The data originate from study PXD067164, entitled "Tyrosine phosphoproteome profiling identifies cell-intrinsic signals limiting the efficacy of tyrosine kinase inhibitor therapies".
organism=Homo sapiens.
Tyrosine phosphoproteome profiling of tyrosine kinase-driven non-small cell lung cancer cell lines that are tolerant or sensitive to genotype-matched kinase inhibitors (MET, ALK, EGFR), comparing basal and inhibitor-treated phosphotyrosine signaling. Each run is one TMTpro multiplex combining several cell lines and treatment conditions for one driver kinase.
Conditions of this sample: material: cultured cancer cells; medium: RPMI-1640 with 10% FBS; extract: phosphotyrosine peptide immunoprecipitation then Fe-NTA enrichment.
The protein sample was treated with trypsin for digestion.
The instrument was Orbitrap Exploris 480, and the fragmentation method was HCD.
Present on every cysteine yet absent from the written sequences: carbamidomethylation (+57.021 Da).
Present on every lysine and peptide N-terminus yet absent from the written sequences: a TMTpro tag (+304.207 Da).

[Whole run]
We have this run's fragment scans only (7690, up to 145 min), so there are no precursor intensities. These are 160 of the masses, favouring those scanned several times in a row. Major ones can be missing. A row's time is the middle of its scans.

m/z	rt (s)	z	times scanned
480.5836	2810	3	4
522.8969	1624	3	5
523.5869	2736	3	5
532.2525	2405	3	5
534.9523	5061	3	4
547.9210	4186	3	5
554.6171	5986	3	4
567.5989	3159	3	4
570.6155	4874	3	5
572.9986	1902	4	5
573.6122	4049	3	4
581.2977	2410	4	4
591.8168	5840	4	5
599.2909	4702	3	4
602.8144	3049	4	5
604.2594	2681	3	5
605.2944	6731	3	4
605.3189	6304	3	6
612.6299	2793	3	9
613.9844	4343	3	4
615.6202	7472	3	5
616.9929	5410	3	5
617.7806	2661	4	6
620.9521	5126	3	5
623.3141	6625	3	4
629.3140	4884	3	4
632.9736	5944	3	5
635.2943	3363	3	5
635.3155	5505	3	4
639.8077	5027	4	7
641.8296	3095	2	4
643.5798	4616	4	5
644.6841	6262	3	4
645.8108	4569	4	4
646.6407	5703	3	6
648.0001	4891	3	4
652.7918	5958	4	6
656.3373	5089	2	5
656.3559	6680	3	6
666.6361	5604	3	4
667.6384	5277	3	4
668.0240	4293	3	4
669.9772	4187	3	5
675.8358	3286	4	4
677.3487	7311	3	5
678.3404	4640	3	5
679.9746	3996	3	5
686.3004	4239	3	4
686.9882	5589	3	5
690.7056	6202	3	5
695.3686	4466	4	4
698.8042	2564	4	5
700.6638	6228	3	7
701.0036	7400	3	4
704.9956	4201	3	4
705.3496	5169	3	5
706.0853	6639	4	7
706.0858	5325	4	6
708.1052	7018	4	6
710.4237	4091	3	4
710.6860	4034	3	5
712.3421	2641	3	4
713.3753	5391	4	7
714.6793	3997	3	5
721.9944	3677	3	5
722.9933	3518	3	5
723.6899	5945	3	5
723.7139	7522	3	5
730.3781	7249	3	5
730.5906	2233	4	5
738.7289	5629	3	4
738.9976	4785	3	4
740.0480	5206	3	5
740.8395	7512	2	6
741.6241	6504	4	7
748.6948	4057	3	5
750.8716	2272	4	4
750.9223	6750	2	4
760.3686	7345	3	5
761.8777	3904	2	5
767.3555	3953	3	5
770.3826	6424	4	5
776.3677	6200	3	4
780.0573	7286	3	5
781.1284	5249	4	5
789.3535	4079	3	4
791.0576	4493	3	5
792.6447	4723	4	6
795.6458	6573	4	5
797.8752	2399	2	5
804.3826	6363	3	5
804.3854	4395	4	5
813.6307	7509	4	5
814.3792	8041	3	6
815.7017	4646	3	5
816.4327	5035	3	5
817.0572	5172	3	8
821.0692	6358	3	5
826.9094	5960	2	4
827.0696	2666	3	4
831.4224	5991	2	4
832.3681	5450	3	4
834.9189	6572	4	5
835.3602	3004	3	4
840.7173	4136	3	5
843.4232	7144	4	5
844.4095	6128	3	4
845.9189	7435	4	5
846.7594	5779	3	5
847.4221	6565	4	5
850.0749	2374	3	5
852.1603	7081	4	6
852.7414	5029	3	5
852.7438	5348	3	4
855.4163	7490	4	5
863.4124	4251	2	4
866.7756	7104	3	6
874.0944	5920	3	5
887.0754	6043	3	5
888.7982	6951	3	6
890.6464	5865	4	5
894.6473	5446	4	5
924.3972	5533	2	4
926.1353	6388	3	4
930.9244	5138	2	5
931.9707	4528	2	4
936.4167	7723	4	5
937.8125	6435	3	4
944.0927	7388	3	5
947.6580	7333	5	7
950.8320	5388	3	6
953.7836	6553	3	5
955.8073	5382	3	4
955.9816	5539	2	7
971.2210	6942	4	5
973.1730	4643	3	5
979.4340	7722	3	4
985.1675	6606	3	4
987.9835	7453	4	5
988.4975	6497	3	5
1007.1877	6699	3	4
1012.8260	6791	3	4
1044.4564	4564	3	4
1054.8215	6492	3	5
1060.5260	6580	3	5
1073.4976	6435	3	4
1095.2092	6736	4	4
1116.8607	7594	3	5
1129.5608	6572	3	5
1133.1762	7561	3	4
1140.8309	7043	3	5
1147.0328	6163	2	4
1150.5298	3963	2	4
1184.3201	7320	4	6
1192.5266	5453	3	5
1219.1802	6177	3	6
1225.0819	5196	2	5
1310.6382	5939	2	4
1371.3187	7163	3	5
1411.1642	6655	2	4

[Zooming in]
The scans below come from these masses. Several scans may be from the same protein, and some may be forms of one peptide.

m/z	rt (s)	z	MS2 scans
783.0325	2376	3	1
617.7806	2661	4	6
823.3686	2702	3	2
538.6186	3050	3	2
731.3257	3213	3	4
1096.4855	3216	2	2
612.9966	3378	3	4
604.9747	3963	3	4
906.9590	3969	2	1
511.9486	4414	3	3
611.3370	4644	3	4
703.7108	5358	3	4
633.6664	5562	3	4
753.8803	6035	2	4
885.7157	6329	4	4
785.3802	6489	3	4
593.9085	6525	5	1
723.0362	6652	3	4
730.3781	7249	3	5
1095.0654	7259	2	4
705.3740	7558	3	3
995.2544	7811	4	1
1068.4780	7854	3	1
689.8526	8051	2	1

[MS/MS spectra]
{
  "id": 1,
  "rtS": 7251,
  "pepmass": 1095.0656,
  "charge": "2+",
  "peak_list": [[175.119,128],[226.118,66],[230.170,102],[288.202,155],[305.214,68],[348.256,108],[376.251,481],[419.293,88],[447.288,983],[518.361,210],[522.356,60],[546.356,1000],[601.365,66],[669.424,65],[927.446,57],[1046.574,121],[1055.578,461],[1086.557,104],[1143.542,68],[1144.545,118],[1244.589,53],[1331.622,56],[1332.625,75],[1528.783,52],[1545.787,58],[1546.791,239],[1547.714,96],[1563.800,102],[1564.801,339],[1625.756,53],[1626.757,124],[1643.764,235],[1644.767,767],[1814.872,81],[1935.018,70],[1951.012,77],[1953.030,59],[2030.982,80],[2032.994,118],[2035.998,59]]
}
Explained peaks:
y1 175.119
y2 288.202
cleaved tag 305.214
a1 348.256
b1 376.251
a2 419.293
b2 447.288
a3 518.361
b3 546.356
y5 601.365
b9 1046.574
y9 1143.542
y10 1244.589
y11 1331.622
y11 isotope 1332.625
y15-H2O 1625.756
y15 1643.764
First choice: AAVPSGASTGIY(ph)EALELR
Match confidence: 99%

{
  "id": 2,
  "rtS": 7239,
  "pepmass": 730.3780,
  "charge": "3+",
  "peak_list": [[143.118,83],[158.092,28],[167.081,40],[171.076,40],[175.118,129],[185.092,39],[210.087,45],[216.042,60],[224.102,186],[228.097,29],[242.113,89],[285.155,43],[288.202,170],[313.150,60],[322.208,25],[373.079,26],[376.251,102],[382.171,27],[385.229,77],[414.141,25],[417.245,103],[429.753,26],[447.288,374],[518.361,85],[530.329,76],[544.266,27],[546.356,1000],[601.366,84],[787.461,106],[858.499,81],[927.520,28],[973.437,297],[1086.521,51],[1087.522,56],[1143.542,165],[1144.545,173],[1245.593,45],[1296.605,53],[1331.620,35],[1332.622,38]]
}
The same neutral mass as scan 1, at another charge and at about the same time. Recurring here: scan 1's b1, b2, b3, y1, y2, y5, y9 and y11.
Explained peaks:
y1-NH3 158.092
int. PS-H2O 167.081
y1 175.118
int. PS 185.092
immonium Y(ph) 216.042
int. PSG-H2O 224.102
int. PSG 242.113
y2 288.202
int. PSGA 313.150
int. Y(ph)E 373.079
b1 376.251
int. GIY(ph) 414.141
y3 417.245
b2 447.288
a3 518.361
y4 530.329
b3 546.356
y5 601.366
b6 787.461
b7 858.499
b8-H2O 927.520
y7 973.437
y8 1086.521
y8 isotope 1087.522
y9 1143.542
y9 isotope 1144.545
y11 1331.620
y11 isotope 1332.622
First choice: AAVPSGASTGIY(ph)EALELR
Match confidence: 99%

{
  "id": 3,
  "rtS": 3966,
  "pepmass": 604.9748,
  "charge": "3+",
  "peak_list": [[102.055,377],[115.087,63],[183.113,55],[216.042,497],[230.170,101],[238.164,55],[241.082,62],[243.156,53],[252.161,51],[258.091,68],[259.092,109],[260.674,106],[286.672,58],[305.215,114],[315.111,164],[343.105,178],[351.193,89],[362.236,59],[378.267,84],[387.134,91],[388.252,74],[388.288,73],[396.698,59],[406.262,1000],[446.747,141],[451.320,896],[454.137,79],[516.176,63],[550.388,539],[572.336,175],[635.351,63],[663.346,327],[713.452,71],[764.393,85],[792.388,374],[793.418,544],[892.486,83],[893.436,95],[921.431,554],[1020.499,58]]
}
Explained peaks:
immonium E 102.055
immonium Y(ph) 216.042
int. EE-H2O 241.082
int. PC 258.091
int. EE 259.092
cleaved tag 305.215
int. VY(ph)-CO 315.111
int. VY(ph) 343.105
a1 378.267
int. PCE 387.134
b1 406.262
y4^2+ 446.747
y1 451.320
int. PCEE 516.176
y2 550.388
a3 635.351
b3 663.346
a4 764.393
b4 792.388
y3 793.418
y4 892.486
a5 893.436
b5 921.431
b6 1020.499
First choice: TPCEEVY(ph)VK
Match confidence: 99%

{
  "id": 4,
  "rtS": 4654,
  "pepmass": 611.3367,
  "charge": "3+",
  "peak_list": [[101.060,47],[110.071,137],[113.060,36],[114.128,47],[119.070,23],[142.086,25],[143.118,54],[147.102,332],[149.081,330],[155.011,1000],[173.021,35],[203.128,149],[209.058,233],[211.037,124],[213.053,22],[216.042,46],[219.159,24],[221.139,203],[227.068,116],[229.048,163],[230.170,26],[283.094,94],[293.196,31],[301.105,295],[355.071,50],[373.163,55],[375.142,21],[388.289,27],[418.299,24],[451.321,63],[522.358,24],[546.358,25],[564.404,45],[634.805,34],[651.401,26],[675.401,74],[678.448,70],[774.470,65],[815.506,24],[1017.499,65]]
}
Explained peaks:
immonium H 110.071
immonium Y(ph) 216.042
b1 418.299
y1 451.321
b3 546.358
y2 564.404
b8^2+ 634.805
b4 675.401
y3 678.448
b5 774.470
y4 815.506
b6 1017.499
First choice: IGAEVY(ph)HNLK
Match confidence: 90%

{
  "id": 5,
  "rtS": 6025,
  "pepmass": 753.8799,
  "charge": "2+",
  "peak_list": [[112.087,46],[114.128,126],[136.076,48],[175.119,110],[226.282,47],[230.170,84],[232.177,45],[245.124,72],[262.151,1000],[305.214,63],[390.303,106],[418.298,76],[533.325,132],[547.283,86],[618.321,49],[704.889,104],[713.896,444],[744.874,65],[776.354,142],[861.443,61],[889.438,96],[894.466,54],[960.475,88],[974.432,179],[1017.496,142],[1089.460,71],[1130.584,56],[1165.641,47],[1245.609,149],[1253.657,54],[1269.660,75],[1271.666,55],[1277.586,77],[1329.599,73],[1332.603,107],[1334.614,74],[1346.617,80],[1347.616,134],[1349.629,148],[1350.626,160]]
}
Explained peaks:
immonium R-NH3 112.087
immonium Y 136.076
y1 175.119
y2-NH3 245.124
y2 262.151
cleaved tag 305.214
a1 390.303
b1 418.298
b2 533.325
y5 547.283
y6 618.321
prec-H3PO4^2+ 704.889
prec-H2O^2+ 744.874
b3 776.354
a4 861.443
b4 889.438
b5 960.475
y8 974.432
b6 1017.496
y9 1089.460
b7 1130.584
b8 1245.609
First choice: IDY(ph)IAGLDSR
Match confidence: 99%

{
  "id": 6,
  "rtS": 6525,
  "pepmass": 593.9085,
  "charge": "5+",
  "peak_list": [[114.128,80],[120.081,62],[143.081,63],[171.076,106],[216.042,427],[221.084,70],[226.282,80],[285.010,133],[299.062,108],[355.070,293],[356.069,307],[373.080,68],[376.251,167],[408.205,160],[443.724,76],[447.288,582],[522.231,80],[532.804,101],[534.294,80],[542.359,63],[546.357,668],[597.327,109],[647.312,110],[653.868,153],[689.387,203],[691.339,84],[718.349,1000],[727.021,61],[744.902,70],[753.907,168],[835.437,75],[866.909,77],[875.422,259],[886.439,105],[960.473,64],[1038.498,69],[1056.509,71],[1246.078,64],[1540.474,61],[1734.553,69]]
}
Compared with scan 1, this peptide measures about 776.39 Da heavier. Shared peaks include scan 1's b1, b2 and b3.
Explained peaks:
immonium Y(ph) 216.042
int. Y(ph)E-H2O 355.070
int. Y(ph)E 373.080
b1 376.251
b2 447.288
y6^2+ 532.804
b3 546.357
y7^2+ 597.327
y8^2+ 653.868
y9^2+ 689.387
y16^3+ 727.021
y10-H2O^2+ 744.902
y10^2+ 753.907
y11-NH3^2+ 866.909
y11^2+ 875.422
y13^2+ 960.473
First choice: AAVPSGASTGIY(ph)EALELRDNDK
Match confidence: 90%

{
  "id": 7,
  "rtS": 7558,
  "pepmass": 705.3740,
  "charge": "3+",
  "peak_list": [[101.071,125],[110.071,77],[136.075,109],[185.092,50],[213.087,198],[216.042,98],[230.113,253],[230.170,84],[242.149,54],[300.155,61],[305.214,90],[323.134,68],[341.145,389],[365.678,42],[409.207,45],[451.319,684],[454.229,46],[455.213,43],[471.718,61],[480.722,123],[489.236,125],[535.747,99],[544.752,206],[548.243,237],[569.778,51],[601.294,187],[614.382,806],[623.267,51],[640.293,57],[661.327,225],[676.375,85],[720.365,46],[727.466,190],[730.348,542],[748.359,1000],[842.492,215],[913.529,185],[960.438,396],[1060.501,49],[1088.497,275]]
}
Explained peaks:
immonium Q 101.071
immonium Y 136.075
int. SP 185.092
int. PD 213.087
immonium Y(ph) 216.042
int. QL 242.149
int. LAD 300.155
cleaved tag 305.214
int. PDQ 341.145
y1 451.319
int. PDQL 454.229
b1 548.243
y2 614.382
int. PDQLAD 640.293
b2 661.327
a3 720.365
y3 727.466
b3-H2O 730.348
b3 748.359
y4 842.492
y5 913.529
b5 960.438
a6 1060.501
b6 1088.497
First choice: Y(ph)ISPDQLADLYK
Match confidence: 99%

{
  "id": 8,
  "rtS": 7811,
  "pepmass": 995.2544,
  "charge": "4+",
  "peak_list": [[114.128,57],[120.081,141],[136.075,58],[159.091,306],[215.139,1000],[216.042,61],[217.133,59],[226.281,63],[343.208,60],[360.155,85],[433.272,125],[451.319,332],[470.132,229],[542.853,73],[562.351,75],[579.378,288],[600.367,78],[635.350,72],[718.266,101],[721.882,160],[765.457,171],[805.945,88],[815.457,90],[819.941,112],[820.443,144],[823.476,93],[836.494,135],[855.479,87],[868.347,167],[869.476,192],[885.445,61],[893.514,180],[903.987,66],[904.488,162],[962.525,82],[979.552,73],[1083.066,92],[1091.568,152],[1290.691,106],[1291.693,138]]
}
Explained peaks:
immonium F 120.081
immonium Y 136.075
immonium W 159.091
immonium Y(ph) 216.042
int. DPF 360.155
y1 451.319
b4^2+ 542.853
y2-NH3 562.351
y2 579.378
b5^2+ 600.367
int. PFDQDD 718.266
b6^2+ 721.882
y3 765.457
b8^2+ 819.941
b8^2+ isotope 820.443
y4 836.494
b9^2+ 869.476
y5 893.514
b10-H2O^2+ 903.987
b13^2+ 1091.568
First choice: SFIKDY(ph)PVVSIEDPFDQDDWGAWQK
Match confidence: 90%

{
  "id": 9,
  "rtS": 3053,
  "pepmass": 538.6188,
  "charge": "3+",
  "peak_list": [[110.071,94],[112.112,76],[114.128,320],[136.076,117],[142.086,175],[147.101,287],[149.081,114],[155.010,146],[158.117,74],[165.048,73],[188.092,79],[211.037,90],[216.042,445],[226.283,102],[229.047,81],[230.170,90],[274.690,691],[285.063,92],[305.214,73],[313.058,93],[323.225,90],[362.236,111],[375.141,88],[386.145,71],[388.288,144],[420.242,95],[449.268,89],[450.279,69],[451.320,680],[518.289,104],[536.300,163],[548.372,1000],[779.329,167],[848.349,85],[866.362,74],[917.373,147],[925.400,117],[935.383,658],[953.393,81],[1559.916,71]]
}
Explained peaks:
immonium Y 136.076
immonium Y(ph) 216.042
y2^2+ 274.690
cleaved tag 305.214
b1 362.236
b2 449.268
y1 451.320
b3-H2O 518.289
b3 536.300
y2 548.372
b4 779.329
b5-H2O 848.349
b5 866.362
a6 925.400
b6-H2O 935.383
b6 953.393
First choice: GSSY(ph)SSIPK
Match confidence: 99%

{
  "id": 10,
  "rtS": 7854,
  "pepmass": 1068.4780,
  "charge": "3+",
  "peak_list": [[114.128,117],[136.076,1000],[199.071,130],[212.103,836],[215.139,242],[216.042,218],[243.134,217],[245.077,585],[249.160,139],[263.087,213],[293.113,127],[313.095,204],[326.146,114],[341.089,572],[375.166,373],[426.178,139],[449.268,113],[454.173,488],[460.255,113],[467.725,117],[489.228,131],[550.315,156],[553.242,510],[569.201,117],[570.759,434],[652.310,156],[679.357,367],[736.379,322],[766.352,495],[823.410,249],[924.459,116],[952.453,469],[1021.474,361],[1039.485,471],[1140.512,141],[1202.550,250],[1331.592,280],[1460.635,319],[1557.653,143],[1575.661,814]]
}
Explained peaks:
immonium Y 136.076
int. NP 212.103
int. LE-CO 215.139
immonium Y(ph) 216.042
int. LE 243.134
y2-H2O 245.077
y2 263.087
int. YE 293.113
int. PY(ph)-CO 313.095
int. NPN 326.146
int. PY(ph) 341.089
int. PNY 375.166
b2 449.268
int. PY(ph)L 454.173
b3 550.315
int. PY(ph)LV 553.242
int. DPY(ph)L 569.201
int. PY(ph)LVV 652.310
b4 679.357
b5 736.379
int. PY(ph)LVVN 766.352
b6 823.410
a7 924.459
b7 952.453
b8-H2O 1021.474
b8 1039.485
b9 1202.550
b10 1331.592
b11 1460.635
b12-H2O 1557.653
b12 1575.661
First choice: GSTEGSESYEEDPY(ph)LVVNPNYLLED
Match confidence: 85%
Alternative assignments: GSTEGSESYEEDPYLVVNPNY(ph)LLED, probability 15%
The fragments leave the site open.

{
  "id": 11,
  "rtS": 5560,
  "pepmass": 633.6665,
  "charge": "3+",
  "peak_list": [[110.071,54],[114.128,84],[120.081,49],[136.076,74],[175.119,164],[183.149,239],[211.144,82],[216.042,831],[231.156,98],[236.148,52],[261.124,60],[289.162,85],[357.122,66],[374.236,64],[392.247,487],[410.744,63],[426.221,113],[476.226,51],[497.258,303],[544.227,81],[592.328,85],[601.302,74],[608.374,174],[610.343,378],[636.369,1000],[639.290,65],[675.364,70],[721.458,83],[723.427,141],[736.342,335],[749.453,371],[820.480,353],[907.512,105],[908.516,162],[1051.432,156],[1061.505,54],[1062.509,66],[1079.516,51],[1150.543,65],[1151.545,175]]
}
Explained peaks:
immonium H 110.071
immonium F 120.081
immonium Y 136.076
y1 175.119
int. PI-CO 183.149
int. PI 211.144
immonium Y(ph) 216.042
y2 289.162
int. IY(ph) 357.122
b1 392.247
y7^2+ 410.744
y3 426.221
y4 497.258
a3 608.374
y5 610.343
b3 636.369
a4 721.458
y6 723.427
b4 749.453
y7 820.480
y8 907.512
b6-H2O 1061.505
b6-H2O isotope 1062.509
b6 1079.516
y9 1150.543
First choice: SPFIY(ph)SPIIAHNR
Match confidence: 99%

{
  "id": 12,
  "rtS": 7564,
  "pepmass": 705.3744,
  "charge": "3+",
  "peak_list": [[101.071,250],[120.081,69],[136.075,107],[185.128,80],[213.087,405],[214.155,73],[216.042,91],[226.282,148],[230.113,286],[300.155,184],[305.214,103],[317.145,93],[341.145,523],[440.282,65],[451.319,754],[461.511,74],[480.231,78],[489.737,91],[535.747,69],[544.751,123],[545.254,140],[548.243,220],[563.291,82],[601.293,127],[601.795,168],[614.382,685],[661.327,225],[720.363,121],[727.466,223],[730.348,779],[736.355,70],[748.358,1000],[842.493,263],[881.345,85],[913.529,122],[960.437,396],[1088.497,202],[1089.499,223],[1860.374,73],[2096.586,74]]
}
The same precursor as scan 7 and at about the same time. Recurring here: that scan's b3, b5, b6, y1, y2, y3, y4 and y5.
Explained peaks:
immonium Q 101.071
immonium Y 136.075
int. LA 185.128
int. PD 213.087
immonium Y(ph) 216.042
int. LAD 300.155
cleaved tag 305.214
int. PDQ 341.145
y1 451.319
b1 548.243
y2 614.382
b2 661.327
a3 720.363
y3 727.466
b3-H2O 730.348
b3 748.358
y4 842.493
y5 913.529
b5 960.437
b6 1088.497
b6 isotope 1089.499
First choice: Y(ph)ISPDQLADLYK
Match confidence: 99%

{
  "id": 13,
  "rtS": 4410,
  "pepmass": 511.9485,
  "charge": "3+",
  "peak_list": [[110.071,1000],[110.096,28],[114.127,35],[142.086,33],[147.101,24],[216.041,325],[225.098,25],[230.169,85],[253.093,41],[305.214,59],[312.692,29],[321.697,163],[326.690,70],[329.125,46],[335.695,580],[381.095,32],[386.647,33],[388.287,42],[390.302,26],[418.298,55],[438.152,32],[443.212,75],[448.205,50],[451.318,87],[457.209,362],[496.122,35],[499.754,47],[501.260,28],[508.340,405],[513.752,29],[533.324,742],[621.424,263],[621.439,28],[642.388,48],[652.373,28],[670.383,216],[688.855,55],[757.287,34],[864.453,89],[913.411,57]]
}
Explained peaks:
immonium H 110.071
immonium Y(ph) 216.041
int. DH-CO 225.098
int. DH 253.093
cleaved tag 305.214
b3-H2O^2+ 326.690
b3^2+ 335.695
int. HY(ph) 381.095
a1 390.302
b1 418.298
b4-H2O^2+ 448.205
y1 451.318
b4^2+ 457.209
int. DHY(ph) 496.122
y5^2+ 501.260
y2 508.340
b5^2+ 513.752
b2 533.324
y3 621.424
a3 642.388
b3-H2O 652.373
b3 670.383
y4 864.453
b4 913.411
First choice: IDHY(ph)LGK
Match confidence: 99%

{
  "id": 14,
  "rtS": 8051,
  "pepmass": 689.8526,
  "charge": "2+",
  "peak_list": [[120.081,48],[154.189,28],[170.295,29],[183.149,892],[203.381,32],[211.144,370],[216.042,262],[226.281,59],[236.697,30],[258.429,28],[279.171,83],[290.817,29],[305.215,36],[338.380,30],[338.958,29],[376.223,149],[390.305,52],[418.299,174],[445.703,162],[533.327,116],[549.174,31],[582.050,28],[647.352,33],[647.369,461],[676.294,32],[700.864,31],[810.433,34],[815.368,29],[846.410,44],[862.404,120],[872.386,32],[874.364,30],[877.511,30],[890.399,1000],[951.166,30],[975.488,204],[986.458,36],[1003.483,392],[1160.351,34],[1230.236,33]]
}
Explained peaks:
immonium F 120.081
int. IP-CO 183.149
int. IP 211.144
immonium Y(ph) 216.042
y2 279.171
cleaved tag 305.215
y3 376.223
a1 390.305
b1 418.299
b2 533.327
b3 647.369
a4 862.404
b4-H2O 872.386
b4 890.399
a5 975.488
b5-NH3 986.458
b5 1003.483
First choice: IDNY(ph)IPIF
Match confidence: 99%

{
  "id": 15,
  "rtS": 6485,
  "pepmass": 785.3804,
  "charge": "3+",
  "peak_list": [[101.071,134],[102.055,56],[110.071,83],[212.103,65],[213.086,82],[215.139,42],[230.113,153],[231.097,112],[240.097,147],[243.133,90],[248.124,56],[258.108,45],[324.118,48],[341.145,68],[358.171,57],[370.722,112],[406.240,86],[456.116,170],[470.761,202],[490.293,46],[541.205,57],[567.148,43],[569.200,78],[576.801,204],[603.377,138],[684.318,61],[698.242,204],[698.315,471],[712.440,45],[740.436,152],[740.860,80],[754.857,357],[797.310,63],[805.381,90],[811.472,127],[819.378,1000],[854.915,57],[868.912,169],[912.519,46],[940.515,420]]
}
Explained peaks:
immonium Q 101.071
y1-H2O 102.055
immonium H 110.071
int. PD 213.086
int. LE-CO 215.139
y2-H2O 230.113
y2-NH3 231.097
int. EQ-H2O 240.097
int. LE 243.133
y2 248.124
int. EQ 258.108
y3-H2O 358.171
b4^2+ 370.722
b5^2+ 406.240
int. PDY(ph) 456.116
b6^2+ 470.761
b2 490.293
int. PDY(ph)L 569.200
b8^2+ 576.801
b3 603.377
int. PDY(ph)LE 698.242
b9^2+ 698.315
a4 712.440
b4 740.436
b10^2+ 754.857
int. PDY(ph)LEV 797.310
b5 811.472
b11^2+ 819.378
b12^2+ 868.912
a6 912.519
b6 940.515
First choice: ANLHAEPDY(ph)LEVLEQQT
Match confidence: 99%

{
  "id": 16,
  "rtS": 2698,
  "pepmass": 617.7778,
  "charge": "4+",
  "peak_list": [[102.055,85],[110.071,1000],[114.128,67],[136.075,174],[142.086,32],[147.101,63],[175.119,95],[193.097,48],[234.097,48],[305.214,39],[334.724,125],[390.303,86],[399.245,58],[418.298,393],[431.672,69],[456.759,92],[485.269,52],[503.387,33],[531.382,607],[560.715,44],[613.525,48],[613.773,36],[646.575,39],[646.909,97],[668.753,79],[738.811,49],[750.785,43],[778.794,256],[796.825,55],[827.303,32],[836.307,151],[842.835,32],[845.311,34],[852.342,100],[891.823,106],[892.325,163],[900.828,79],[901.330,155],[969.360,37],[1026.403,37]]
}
Explained peaks:
immonium E 102.055
immonium H 110.071
immonium Y 136.075
y1 175.119
cleaved tag 305.214
b3^2+ 334.724
a1 390.303
b4^2+ 399.245
b1 418.298
y5^2+ 431.672
b5^2+ 456.759
b6^2+ 485.269
a2 503.387
b2 531.382
y7^2+ 560.715
prec-NH3^4+ 613.525
prec-NH3^4+ isotope 613.773
y14^3+ 646.575
y9^2+ 668.753
y11^2+ 778.794
y12-H2O^2+ 827.303
y12^2+ 836.307
y5-NH3 845.311
y13-H2O^2+ 891.823
y13-H2O^2+ isotope 892.325
y13^2+ 900.828
y13^2+ isotope 901.330
y14^2+ 969.360
First choice: IIHEDGYSEEECRQY(ph)R
Match confidence: 99%

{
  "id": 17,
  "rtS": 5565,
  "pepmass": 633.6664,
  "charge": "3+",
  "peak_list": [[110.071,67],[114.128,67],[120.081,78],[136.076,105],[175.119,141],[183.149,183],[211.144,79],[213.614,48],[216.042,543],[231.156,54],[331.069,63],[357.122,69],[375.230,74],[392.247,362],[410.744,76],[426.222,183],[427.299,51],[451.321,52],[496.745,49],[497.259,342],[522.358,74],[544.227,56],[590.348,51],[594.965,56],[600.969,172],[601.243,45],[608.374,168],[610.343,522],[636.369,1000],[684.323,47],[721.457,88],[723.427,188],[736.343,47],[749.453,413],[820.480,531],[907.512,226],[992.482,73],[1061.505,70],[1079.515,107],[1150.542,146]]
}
Same precursor as scan 11 and at about the same time. The peaks in common include scan 11's y3, y4, y5, y6, y7, y7^2+, y8 and y9.
Explained peaks:
immonium H 110.071
immonium F 120.081
immonium Y 136.076
y1 175.119
int. PI-CO 183.149
int. PI 211.144
y3^2+ 213.614
immonium Y(ph) 216.042
int. Y(ph)S 331.069
int. IY(ph) 357.122
b1 392.247
y7^2+ 410.744
y3 426.222
y4 497.259
int. PFIY(ph) 601.243
a3 608.374
y5 610.343
b3 636.369
a4 721.457
y6 723.427
b4 749.453
y7 820.480
y8 907.512
b5 992.482
b6-H2O 1061.505
b6 1079.515
y9 1150.542
First choice: SPFIY(ph)SPIIAHNR
Match confidence: 99%

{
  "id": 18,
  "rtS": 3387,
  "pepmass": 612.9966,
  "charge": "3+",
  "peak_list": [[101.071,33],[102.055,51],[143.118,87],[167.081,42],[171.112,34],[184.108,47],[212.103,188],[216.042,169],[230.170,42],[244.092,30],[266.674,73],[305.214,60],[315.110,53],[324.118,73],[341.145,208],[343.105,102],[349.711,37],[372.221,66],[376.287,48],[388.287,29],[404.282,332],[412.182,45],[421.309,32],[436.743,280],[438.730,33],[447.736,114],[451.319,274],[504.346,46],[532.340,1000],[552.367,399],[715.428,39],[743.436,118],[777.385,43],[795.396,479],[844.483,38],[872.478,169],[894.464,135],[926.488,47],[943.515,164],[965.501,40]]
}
Explained peaks:
immonium Q 101.071
immonium E 102.055
int. AV-CO 143.118
int. AV 171.112
int. PN-CO 184.108
int. PN 212.103
immonium Y(ph) 216.042
int. NE 244.092
cleaved tag 305.214
int. VY(ph)-CO 315.110
int. PNE 341.145
int. VY(ph) 343.105
a1 376.287
b1 404.282
int. PNEA 412.182
y4-H2O^2+ 438.730
y4^2+ 447.736
y1 451.319
a2 504.346
b2 532.340
y2 552.367
b4 743.436
y3-H2O 777.385
y3 795.396
a5 844.483
b5 872.478
y4 894.464
b6-NH3 926.488
b6 943.515
y5 965.501
First choice: VQPNEAVY(ph)TK
Match confidence: 99%

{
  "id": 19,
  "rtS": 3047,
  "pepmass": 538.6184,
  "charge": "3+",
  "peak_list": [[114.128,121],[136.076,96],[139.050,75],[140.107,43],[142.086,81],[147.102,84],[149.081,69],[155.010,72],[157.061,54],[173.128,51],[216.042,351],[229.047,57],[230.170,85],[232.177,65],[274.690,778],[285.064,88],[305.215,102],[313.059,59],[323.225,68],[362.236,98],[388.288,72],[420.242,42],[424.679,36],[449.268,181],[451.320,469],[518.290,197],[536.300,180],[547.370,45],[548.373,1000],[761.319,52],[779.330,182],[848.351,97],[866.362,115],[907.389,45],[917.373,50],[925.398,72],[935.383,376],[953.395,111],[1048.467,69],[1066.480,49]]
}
The same precursor as scan 9 and at about the same time. Shared peaks include scan 9's b2, b3, b4, b5, b6, y1, y2 and y2^2+.
Explained peaks:
immonium Y 136.076
immonium Y(ph) 216.042
y2^2+ 274.690
cleaved tag 305.215
b1 362.236
b2 449.268
y1 451.320
b3-H2O 518.290
b3 536.300
y2 548.373
b4-H2O 761.319
b4 779.330
b5-H2O 848.351
b5 866.362
a6 925.398
b6-H2O 935.383
b6 953.395
b7-H2O 1048.467
b7 1066.480
First choice: GSSY(ph)SSIPK
Match confidence: 99%

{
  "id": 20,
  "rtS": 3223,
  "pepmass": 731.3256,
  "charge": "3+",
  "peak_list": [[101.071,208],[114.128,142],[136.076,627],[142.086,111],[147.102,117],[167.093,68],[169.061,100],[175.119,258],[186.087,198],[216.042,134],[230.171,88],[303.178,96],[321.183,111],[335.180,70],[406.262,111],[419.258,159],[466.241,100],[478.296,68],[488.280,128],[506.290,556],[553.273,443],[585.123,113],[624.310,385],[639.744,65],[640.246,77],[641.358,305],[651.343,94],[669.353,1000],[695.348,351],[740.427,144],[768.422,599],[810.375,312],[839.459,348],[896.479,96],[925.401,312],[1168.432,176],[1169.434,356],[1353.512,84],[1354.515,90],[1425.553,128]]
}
Explained peaks:
immonium Q 101.071
immonium Y 136.076
y1 175.119
int. GQ 186.087
immonium Y(ph) 216.042
y2 303.178
b1 419.258
y3 466.241
a2 478.296
b2-H2O 488.280
b2 506.290
y4 553.273
y5 624.310
y10-H2O^2+ 639.744
y10-H2O^2+ isotope 640.246
a3 641.358
b3-H2O 651.343
b3 669.353
y6 695.348
a4 740.427
b4 768.422
y7 810.375
b5 839.459
b6 896.479
y8 925.401
y9 1168.432
y11 1353.512
y11 isotope 1354.515
First choice: NSYVAGQY(ph)DDAASYQR
Match confidence: 99%

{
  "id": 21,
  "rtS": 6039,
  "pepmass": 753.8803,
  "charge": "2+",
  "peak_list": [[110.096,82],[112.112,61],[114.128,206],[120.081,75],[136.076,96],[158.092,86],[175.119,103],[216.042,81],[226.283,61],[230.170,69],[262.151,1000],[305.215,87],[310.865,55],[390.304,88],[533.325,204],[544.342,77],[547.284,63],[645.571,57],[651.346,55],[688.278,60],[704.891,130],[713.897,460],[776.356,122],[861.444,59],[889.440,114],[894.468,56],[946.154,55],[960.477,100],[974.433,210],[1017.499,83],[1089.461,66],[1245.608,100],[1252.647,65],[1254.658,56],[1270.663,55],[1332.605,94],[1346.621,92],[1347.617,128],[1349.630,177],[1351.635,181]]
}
The same precursor as scan 5 and at about the same time. The peaks in common include scan 5's b5, b6, b8, y1, y2, y5, y8 and y9.
Explained peaks:
immonium Y 136.076
y1-NH3 158.092
y1 175.119
immonium Y(ph) 216.042
y2 262.151
cleaved tag 305.215
a1 390.304
b2 533.325
y5 547.284
prec-H3PO4^2+ 704.891
b3 776.356
a4 861.444
b4 889.440
b5 960.477
y8 974.433
b6 1017.499
y9 1089.461
b8 1245.608
First choice: IDY(ph)IAGLDSR
Match confidence: 99%

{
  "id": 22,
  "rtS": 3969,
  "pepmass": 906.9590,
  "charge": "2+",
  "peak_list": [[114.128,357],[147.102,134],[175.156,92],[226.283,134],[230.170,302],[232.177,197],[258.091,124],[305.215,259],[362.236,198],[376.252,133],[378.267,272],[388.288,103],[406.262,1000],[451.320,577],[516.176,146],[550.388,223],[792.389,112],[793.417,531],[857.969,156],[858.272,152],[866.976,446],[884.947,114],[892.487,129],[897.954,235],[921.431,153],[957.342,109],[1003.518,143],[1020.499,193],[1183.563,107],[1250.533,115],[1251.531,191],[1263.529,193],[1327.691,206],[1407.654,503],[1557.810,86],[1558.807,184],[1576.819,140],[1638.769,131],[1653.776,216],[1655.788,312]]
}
Same neutral mass as scan 3, in a different charge state and at about the same time. The peaks in common include scan 3's b1, b4, b5, b6, y1, y2, y3 and y4.
Explained peaks:
int. PC 258.091
cleaved tag 305.215
a1 378.267
b1 406.262
y1 451.320
int. PCEE 516.176
y2 550.388
b4 792.389
y3 793.417
prec-H3PO4^2+ 857.969
int. PCEEVY(ph) 858.272
y4 892.487
prec-H2O^2+ 897.954
b5 921.431
y5-H2O 1003.518
b6 1020.499
b7 1263.529
y8 1407.654
First choice: TPCEEVY(ph)VK
Match confidence: 99%

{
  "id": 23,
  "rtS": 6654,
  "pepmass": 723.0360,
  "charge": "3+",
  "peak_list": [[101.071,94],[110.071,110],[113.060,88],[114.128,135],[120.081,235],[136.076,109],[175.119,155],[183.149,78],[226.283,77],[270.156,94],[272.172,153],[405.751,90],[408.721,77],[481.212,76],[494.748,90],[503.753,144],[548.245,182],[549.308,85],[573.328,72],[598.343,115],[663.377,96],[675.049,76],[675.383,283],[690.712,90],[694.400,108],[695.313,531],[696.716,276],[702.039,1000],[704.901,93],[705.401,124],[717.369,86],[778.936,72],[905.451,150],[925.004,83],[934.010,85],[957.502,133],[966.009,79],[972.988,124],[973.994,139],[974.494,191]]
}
Explained peaks:
immonium F 120.081
immonium Y 136.076
y1 175.119
y2 272.172
b1 548.245
y5-CH4SO 598.343
b2 695.313
prec-NH3^3+ 717.369
b4 905.451
First choice: Y(ph)FPLTASEVLSM(ox)RPR
Match confidence: 90%

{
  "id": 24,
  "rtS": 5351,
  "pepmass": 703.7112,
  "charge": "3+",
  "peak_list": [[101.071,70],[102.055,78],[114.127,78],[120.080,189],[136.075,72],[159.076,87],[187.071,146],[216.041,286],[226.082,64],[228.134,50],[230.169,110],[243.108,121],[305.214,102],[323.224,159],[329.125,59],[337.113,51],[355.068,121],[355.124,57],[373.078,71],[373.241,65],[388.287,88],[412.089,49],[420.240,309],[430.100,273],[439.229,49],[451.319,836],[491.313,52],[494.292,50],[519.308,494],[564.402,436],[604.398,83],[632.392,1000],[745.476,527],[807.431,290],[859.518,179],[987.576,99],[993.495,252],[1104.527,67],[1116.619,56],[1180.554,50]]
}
Explained peaks:
immonium Q 101.071
immonium E 102.055
immonium Y 136.075
int. EG-CO 159.076
int. EG 187.071
immonium Y(ph) 216.041
int. IN 228.134
int. NQ 243.108
cleaved tag 305.214
int. EY(ph)-H2O 355.068
int. EY(ph) 373.078
int. GEY(ph)-H2O 412.089
b1 420.240
int. GEY(ph) 430.100
y1 451.319
a2 491.313
b2 519.308
y2 564.402
a3 604.398
b3 632.392
b4 745.476
y3 807.431
b5 859.518
b6 987.576
y5 993.495
y6-H2O 1104.527
b7 1116.619
First choice: DVIINQEGEY(ph)IK
Match confidence: 99%

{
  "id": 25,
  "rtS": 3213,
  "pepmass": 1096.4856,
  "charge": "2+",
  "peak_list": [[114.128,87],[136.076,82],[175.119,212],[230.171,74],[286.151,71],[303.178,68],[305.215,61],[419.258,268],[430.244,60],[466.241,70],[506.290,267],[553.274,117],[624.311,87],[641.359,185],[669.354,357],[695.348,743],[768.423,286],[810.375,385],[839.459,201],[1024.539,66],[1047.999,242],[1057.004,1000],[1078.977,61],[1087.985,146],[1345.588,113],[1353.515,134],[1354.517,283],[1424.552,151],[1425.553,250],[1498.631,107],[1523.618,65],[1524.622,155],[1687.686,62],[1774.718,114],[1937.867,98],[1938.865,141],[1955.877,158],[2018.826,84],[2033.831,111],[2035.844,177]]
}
Same neutral mass as scan 20, in a different charge state and at about the same time. Shared peaks include that scan's y1, y2, y3, y4, y5, y6, y7 and y11.
Explained peaks:
immonium Y 136.076
y1 175.119
y2-NH3 286.151
y2 303.178
cleaved tag 305.215
b1 419.258
y3 466.241
b2 506.290
y4 553.274
y5 624.311
a3 641.359
b3 669.354
y6 695.348
b4 768.423
y7 810.375
b5 839.459
b7 1024.539
y11 1353.515
y12 1424.552
y12 isotope 1425.553
y13 1523.618
First choice: NSYVAGQY(ph)DDAASYQR
Match confidence: 99%

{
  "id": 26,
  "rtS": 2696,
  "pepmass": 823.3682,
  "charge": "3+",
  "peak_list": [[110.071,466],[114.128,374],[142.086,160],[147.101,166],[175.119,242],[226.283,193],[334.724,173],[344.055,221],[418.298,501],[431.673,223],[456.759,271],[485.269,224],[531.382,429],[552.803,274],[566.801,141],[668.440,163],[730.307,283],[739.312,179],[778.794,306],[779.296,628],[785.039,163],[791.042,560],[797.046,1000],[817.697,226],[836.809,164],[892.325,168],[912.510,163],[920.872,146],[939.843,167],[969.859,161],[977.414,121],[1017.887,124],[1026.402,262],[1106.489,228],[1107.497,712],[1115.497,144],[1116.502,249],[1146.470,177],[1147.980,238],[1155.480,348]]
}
The same neutral mass as scan 16, in a different charge state and at about the same time. Recurring here: that scan's b1, b2, b3^2+, b5^2+, b6^2+, y1, y5^2+ and y11^2+.
Explained peaks:
immonium H 110.071
y1 175.119
b3^2+ 334.724
b1 418.298
y5^2+ 431.673
b5^2+ 456.759
b6^2+ 485.269
b2 531.382
b7^2+ 566.801
b3 668.440
y11^2+ 778.794
prec-NH3^3+ 817.697
b5 912.510
First choice: IIHEDGYSEEECRQY(ph)R
Match confidence: 90%
Alternative assignments: IIHEDGY(ph)SEEECRQYR, probability 10%
The fragments leave the site open.

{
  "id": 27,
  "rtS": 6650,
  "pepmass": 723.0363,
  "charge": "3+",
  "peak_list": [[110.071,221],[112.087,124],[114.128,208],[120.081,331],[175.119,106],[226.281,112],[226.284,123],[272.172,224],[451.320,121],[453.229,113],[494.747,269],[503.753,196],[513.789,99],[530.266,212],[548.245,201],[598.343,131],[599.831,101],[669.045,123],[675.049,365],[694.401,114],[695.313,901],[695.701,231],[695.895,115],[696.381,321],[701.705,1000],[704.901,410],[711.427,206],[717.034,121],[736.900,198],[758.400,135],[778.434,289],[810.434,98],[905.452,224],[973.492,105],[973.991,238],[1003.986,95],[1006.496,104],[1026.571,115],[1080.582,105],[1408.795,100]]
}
The same precursor as scan 23 and at about the same time. Recurring here: scan 23's b1, b2, b4, y1 and y2.
Explained peaks:
immonium R-NH3 112.087
immonium F 120.081
y1 175.119
y2 272.172
b1 548.245
y5-CH4SO 598.343
b2 695.313
prec-CH4SO^3+ 701.705
y13-CH4SO^2+ 704.901
y6-CH4SO 711.427
prec-H2O^3+ 717.034
y13^2+ 736.900
y6-NH3 758.400
y14-CH4SO^2+ 778.434
y14^2+ 810.434
b4 905.452
b5 1006.496
y9-CH4SO 1026.571
y13-CH4SO 1408.795
First choice: Y(ph)FPLTASEVLSM(ox)RPR
Match confidence: 90%

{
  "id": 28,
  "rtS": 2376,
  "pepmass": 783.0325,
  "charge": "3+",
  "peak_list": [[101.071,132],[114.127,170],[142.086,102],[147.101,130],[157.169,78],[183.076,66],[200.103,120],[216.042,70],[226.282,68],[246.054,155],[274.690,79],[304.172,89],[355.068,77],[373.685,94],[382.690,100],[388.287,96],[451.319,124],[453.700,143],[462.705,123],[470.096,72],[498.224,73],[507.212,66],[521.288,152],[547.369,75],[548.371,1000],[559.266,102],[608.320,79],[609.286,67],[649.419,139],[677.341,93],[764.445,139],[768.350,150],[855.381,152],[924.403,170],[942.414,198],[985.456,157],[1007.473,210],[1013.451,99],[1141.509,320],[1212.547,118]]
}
Explained peaks:
immonium Q 101.071
int. AQ 200.103
immonium Y(ph) 216.042
y2^2+ 274.690
y1 451.319
b2 521.288
y2 548.371
y6-H2O^2+ 559.266
b3 608.320
y3 649.419
y4 764.445
b4 768.350
b5 855.381
b6-H2O 924.403
b6 942.414
a7 985.456
y5 1007.473
b7 1013.451
b8 1141.509
b9 1212.547
First choice: TDSCSSAQAQY(ph)DTPK
Match confidence: 99%

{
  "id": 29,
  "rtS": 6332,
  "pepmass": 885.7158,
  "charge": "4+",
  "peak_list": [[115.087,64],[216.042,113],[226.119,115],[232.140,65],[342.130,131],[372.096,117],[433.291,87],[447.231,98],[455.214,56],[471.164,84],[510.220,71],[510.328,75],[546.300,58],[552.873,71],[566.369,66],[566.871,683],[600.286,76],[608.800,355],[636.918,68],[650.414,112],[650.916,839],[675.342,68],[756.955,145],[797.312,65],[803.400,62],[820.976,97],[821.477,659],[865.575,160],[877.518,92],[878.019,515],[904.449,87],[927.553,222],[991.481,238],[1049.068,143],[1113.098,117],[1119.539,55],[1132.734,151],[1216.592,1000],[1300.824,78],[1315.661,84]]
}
Explained peaks:
immonium Y(ph) 216.042
int. PQ 226.119
y2 232.140
int. PDE 342.130
int. Y(ph)Q 372.096
b3^2+ 433.291
y5 447.231
int. PDEL 455.214
int. VY(ph)Q 471.164
int. PAPDE 510.220
b5^2+ 510.328
y6 546.300
b6^2+ 566.871
y12-NH3^2+ 600.286
y12^2+ 608.800
b8^2+ 650.916
y7 675.342
b10^2+ 756.955
int. PDELVY(ph) 797.312
y8 803.400
b11^2+ 821.477
b3 865.575
b12^2+ 878.019
y9 904.449
b13^2+ 927.553
y10 991.481
b14^2+ 1049.068
b15^2+ 1113.098
y11 1119.539
b6 1132.734
y12 1216.592
b8 1300.824
y13 1315.661
First choice: AGKPGLPAPDELVY(ph)QVPQSTQEVSGAGR
Match confidence: 99%

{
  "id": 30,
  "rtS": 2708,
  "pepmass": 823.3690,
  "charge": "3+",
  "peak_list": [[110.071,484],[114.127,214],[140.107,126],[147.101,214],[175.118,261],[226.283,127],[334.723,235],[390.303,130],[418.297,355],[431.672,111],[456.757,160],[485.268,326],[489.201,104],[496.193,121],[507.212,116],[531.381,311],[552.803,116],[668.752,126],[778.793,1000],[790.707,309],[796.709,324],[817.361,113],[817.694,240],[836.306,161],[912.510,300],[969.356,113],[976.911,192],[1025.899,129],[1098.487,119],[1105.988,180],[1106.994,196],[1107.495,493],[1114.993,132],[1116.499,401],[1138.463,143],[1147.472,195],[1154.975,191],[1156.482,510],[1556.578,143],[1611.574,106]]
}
The same precursor as scan 26 and at about the same time. The peaks in common include scan 26's b2, b3^2+, b5, b5^2+, b6^2+, y1, y5^2+ and y11^2+.
Explained peaks:
immonium H 110.071
y1 175.118
b3^2+ 334.723
a1 390.303
b1 418.297
y5^2+ 431.672
b5^2+ 456.757
b6^2+ 485.268
y6^2+ 496.193
b2 531.381
y9^2+ 668.752
y11^2+ 778.793
prec-H3PO4^3+ 790.707
prec-H2O^3+ 817.361
prec-NH3^3+ 817.694
y12^2+ 836.306
b5 912.510
y14^2+ 969.356
y15^2+ 1025.899
y11 1556.578
First choice: IIHEDGYSEEECRQY(ph)R
Match confidence: 99%

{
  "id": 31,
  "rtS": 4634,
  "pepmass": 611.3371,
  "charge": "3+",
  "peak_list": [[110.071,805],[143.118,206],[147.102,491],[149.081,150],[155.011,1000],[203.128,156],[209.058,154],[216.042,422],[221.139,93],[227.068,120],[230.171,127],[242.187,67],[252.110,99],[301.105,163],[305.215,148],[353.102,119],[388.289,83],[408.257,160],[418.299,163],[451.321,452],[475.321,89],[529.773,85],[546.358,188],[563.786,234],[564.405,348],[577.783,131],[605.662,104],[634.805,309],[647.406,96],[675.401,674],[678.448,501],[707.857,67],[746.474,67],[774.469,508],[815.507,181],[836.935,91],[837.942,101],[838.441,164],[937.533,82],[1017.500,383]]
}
Same precursor as scan 4 and at about the same time. Recurring here: scan 4's b4, b5, b6, b8^2+, y1, y2, y3 and y4.
Explained peaks:
immonium H 110.071
immonium Y(ph) 216.042
int. HN 252.110
cleaved tag 305.215
y4^2+ 408.257
b1 418.299
y1 451.321
b2 475.321
y5^2+ 529.773
b3 546.358
y2 564.405
b7^2+ 577.783
prec-NH3^3+ 605.662
b8^2+ 634.805
a4 647.406
b4 675.401
y3 678.448
y9^2+ 707.857
a5 746.474
b5 774.469
y4 815.507
b6 1017.500
First choice: IGAEVY(ph)HNLK
Match confidence: 99%

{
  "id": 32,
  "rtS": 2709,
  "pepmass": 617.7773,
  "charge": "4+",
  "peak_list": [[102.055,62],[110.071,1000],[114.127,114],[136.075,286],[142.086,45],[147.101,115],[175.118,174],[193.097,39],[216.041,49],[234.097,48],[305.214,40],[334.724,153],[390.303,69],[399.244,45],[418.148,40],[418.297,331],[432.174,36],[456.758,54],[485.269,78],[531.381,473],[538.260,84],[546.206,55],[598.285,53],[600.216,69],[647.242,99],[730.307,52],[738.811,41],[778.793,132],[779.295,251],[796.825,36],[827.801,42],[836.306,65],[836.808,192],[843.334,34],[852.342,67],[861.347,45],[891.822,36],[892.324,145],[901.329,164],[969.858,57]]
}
Same precursor as scan 16 and at about the same time. The peaks in common include scan 16's b2, b3^2+, b4^2+, b5^2+, b6^2+, y1, y11^2+ and y12^2+.
Explained peaks:
immonium E 102.055
immonium H 110.071
immonium Y 136.075
y1 175.118
immonium Y(ph) 216.041
cleaved tag 305.214
b3^2+ 334.724
a1 390.303
b4^2+ 399.244
y2 418.148
b1 418.297
b5^2+ 456.758
b6^2+ 485.269
b2 531.381
y3 546.206
y11^2+ 778.793
y12-NH3^2+ 827.801
y12^2+ 836.306
y13-H2O^2+ 891.822
First choice: IIHEDGYSEEECRQY(ph)R
Match confidence: 95%

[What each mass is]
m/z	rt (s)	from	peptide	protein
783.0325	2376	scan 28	TDSCSSAQAQY(ph)DTPK	DCBLD2
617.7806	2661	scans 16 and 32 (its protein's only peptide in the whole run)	IIHEDGYSEEECRQY(ph)R	GNAI2 (rests on one peptide)
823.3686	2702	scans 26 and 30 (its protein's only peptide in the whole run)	IIHEDGYSEEECRQY(ph)R	GNAI2 (rests on one peptide)
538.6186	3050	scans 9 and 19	GSSY(ph)SSIPK	FLNC
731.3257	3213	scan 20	NSYVAGQY(ph)DDAASYQR	G6PD
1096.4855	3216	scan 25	NSYVAGQY(ph)DDAASYQR	G6PD
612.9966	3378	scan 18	VQPNEAVY(ph)TK	G6PD
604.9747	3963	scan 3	TPCEEVY(ph)VK	FLNC
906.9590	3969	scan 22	TPCEEVY(ph)VK	FLNC
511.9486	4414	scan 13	IDHY(ph)LGK	G6PD
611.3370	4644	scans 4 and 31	IGAEVY(ph)HNLK	ENO1
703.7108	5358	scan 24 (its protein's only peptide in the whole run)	DVIINQEGEY(ph)IK	EML4 (rests on one peptide)
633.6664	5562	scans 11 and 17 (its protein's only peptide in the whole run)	SPFIY(ph)SPIIAHNR	TRAPPC9 (rests on one peptide)
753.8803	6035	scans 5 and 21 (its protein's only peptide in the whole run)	IDY(ph)IAGLDSR	APRT (rests on one peptide)
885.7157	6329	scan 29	AGKPGLPAPDELVY(ph)QVPQSTQEVSGAGR	DCBLD2
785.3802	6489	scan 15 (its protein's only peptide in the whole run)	ANLHAEPDY(ph)LEVLEQQT	SLITRK6 (rests on one peptide)
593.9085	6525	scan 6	AAVPSGASTGIY(ph)EALELRDNDK	ENO1
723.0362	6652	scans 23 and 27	Y(ph)FPLTASEVLSM(ox)RPR	ANKS1A
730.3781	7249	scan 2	AAVPSGASTGIY(ph)EALELR	ENO1 (or a close relative)
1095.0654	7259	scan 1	AAVPSGASTGIY(ph)EALELR	ENO1 (or a close relative)
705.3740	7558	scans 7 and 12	Y(ph)ISPDQLADLYK	ENO1
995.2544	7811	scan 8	SFIKDY(ph)PVVSIEDPFDQDDWGAWQK	ENO1
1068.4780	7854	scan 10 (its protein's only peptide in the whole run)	GSTEGSESYEEDPY(ph)LVVNPNYLLED (site uncertain)	MCM6 (rests on one peptide)
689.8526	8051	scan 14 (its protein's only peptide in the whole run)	IDNY(ph)IPIF	ATP6V0D1 (rests on one peptide)

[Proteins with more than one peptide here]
- Scans 1, 2, 4, 6, 7, 8, 12 and 31: 5 peptides of Alpha-enolase (ENO1, P06733). These scans cover residues 33-54, 184-193 and 270-306 of its 434 residues. 1 of the peptides could also come from a close relative.
- Scans 3, 9, 19 and 22: 2 peptides of Filamin-C (FLNC, Q14315). These scans cover residues 2622-2630 and 2677-2685 of its 2725 residues.
- Scans 13, 18, 20 and 25: 3 peptides of Glucose-6-phosphate 1-dehydrogenase (G6PD, P11413). These scans cover residues 105-120, 199-205 and 394-403 of its 515 residues.
- Scans 28 and 29: 2 peptides of Discoidin, CUB and LCCL domain-containing protein 2 (DCBLD2, Q96PD2). These scans cover residues 722-764 of its 775 residues.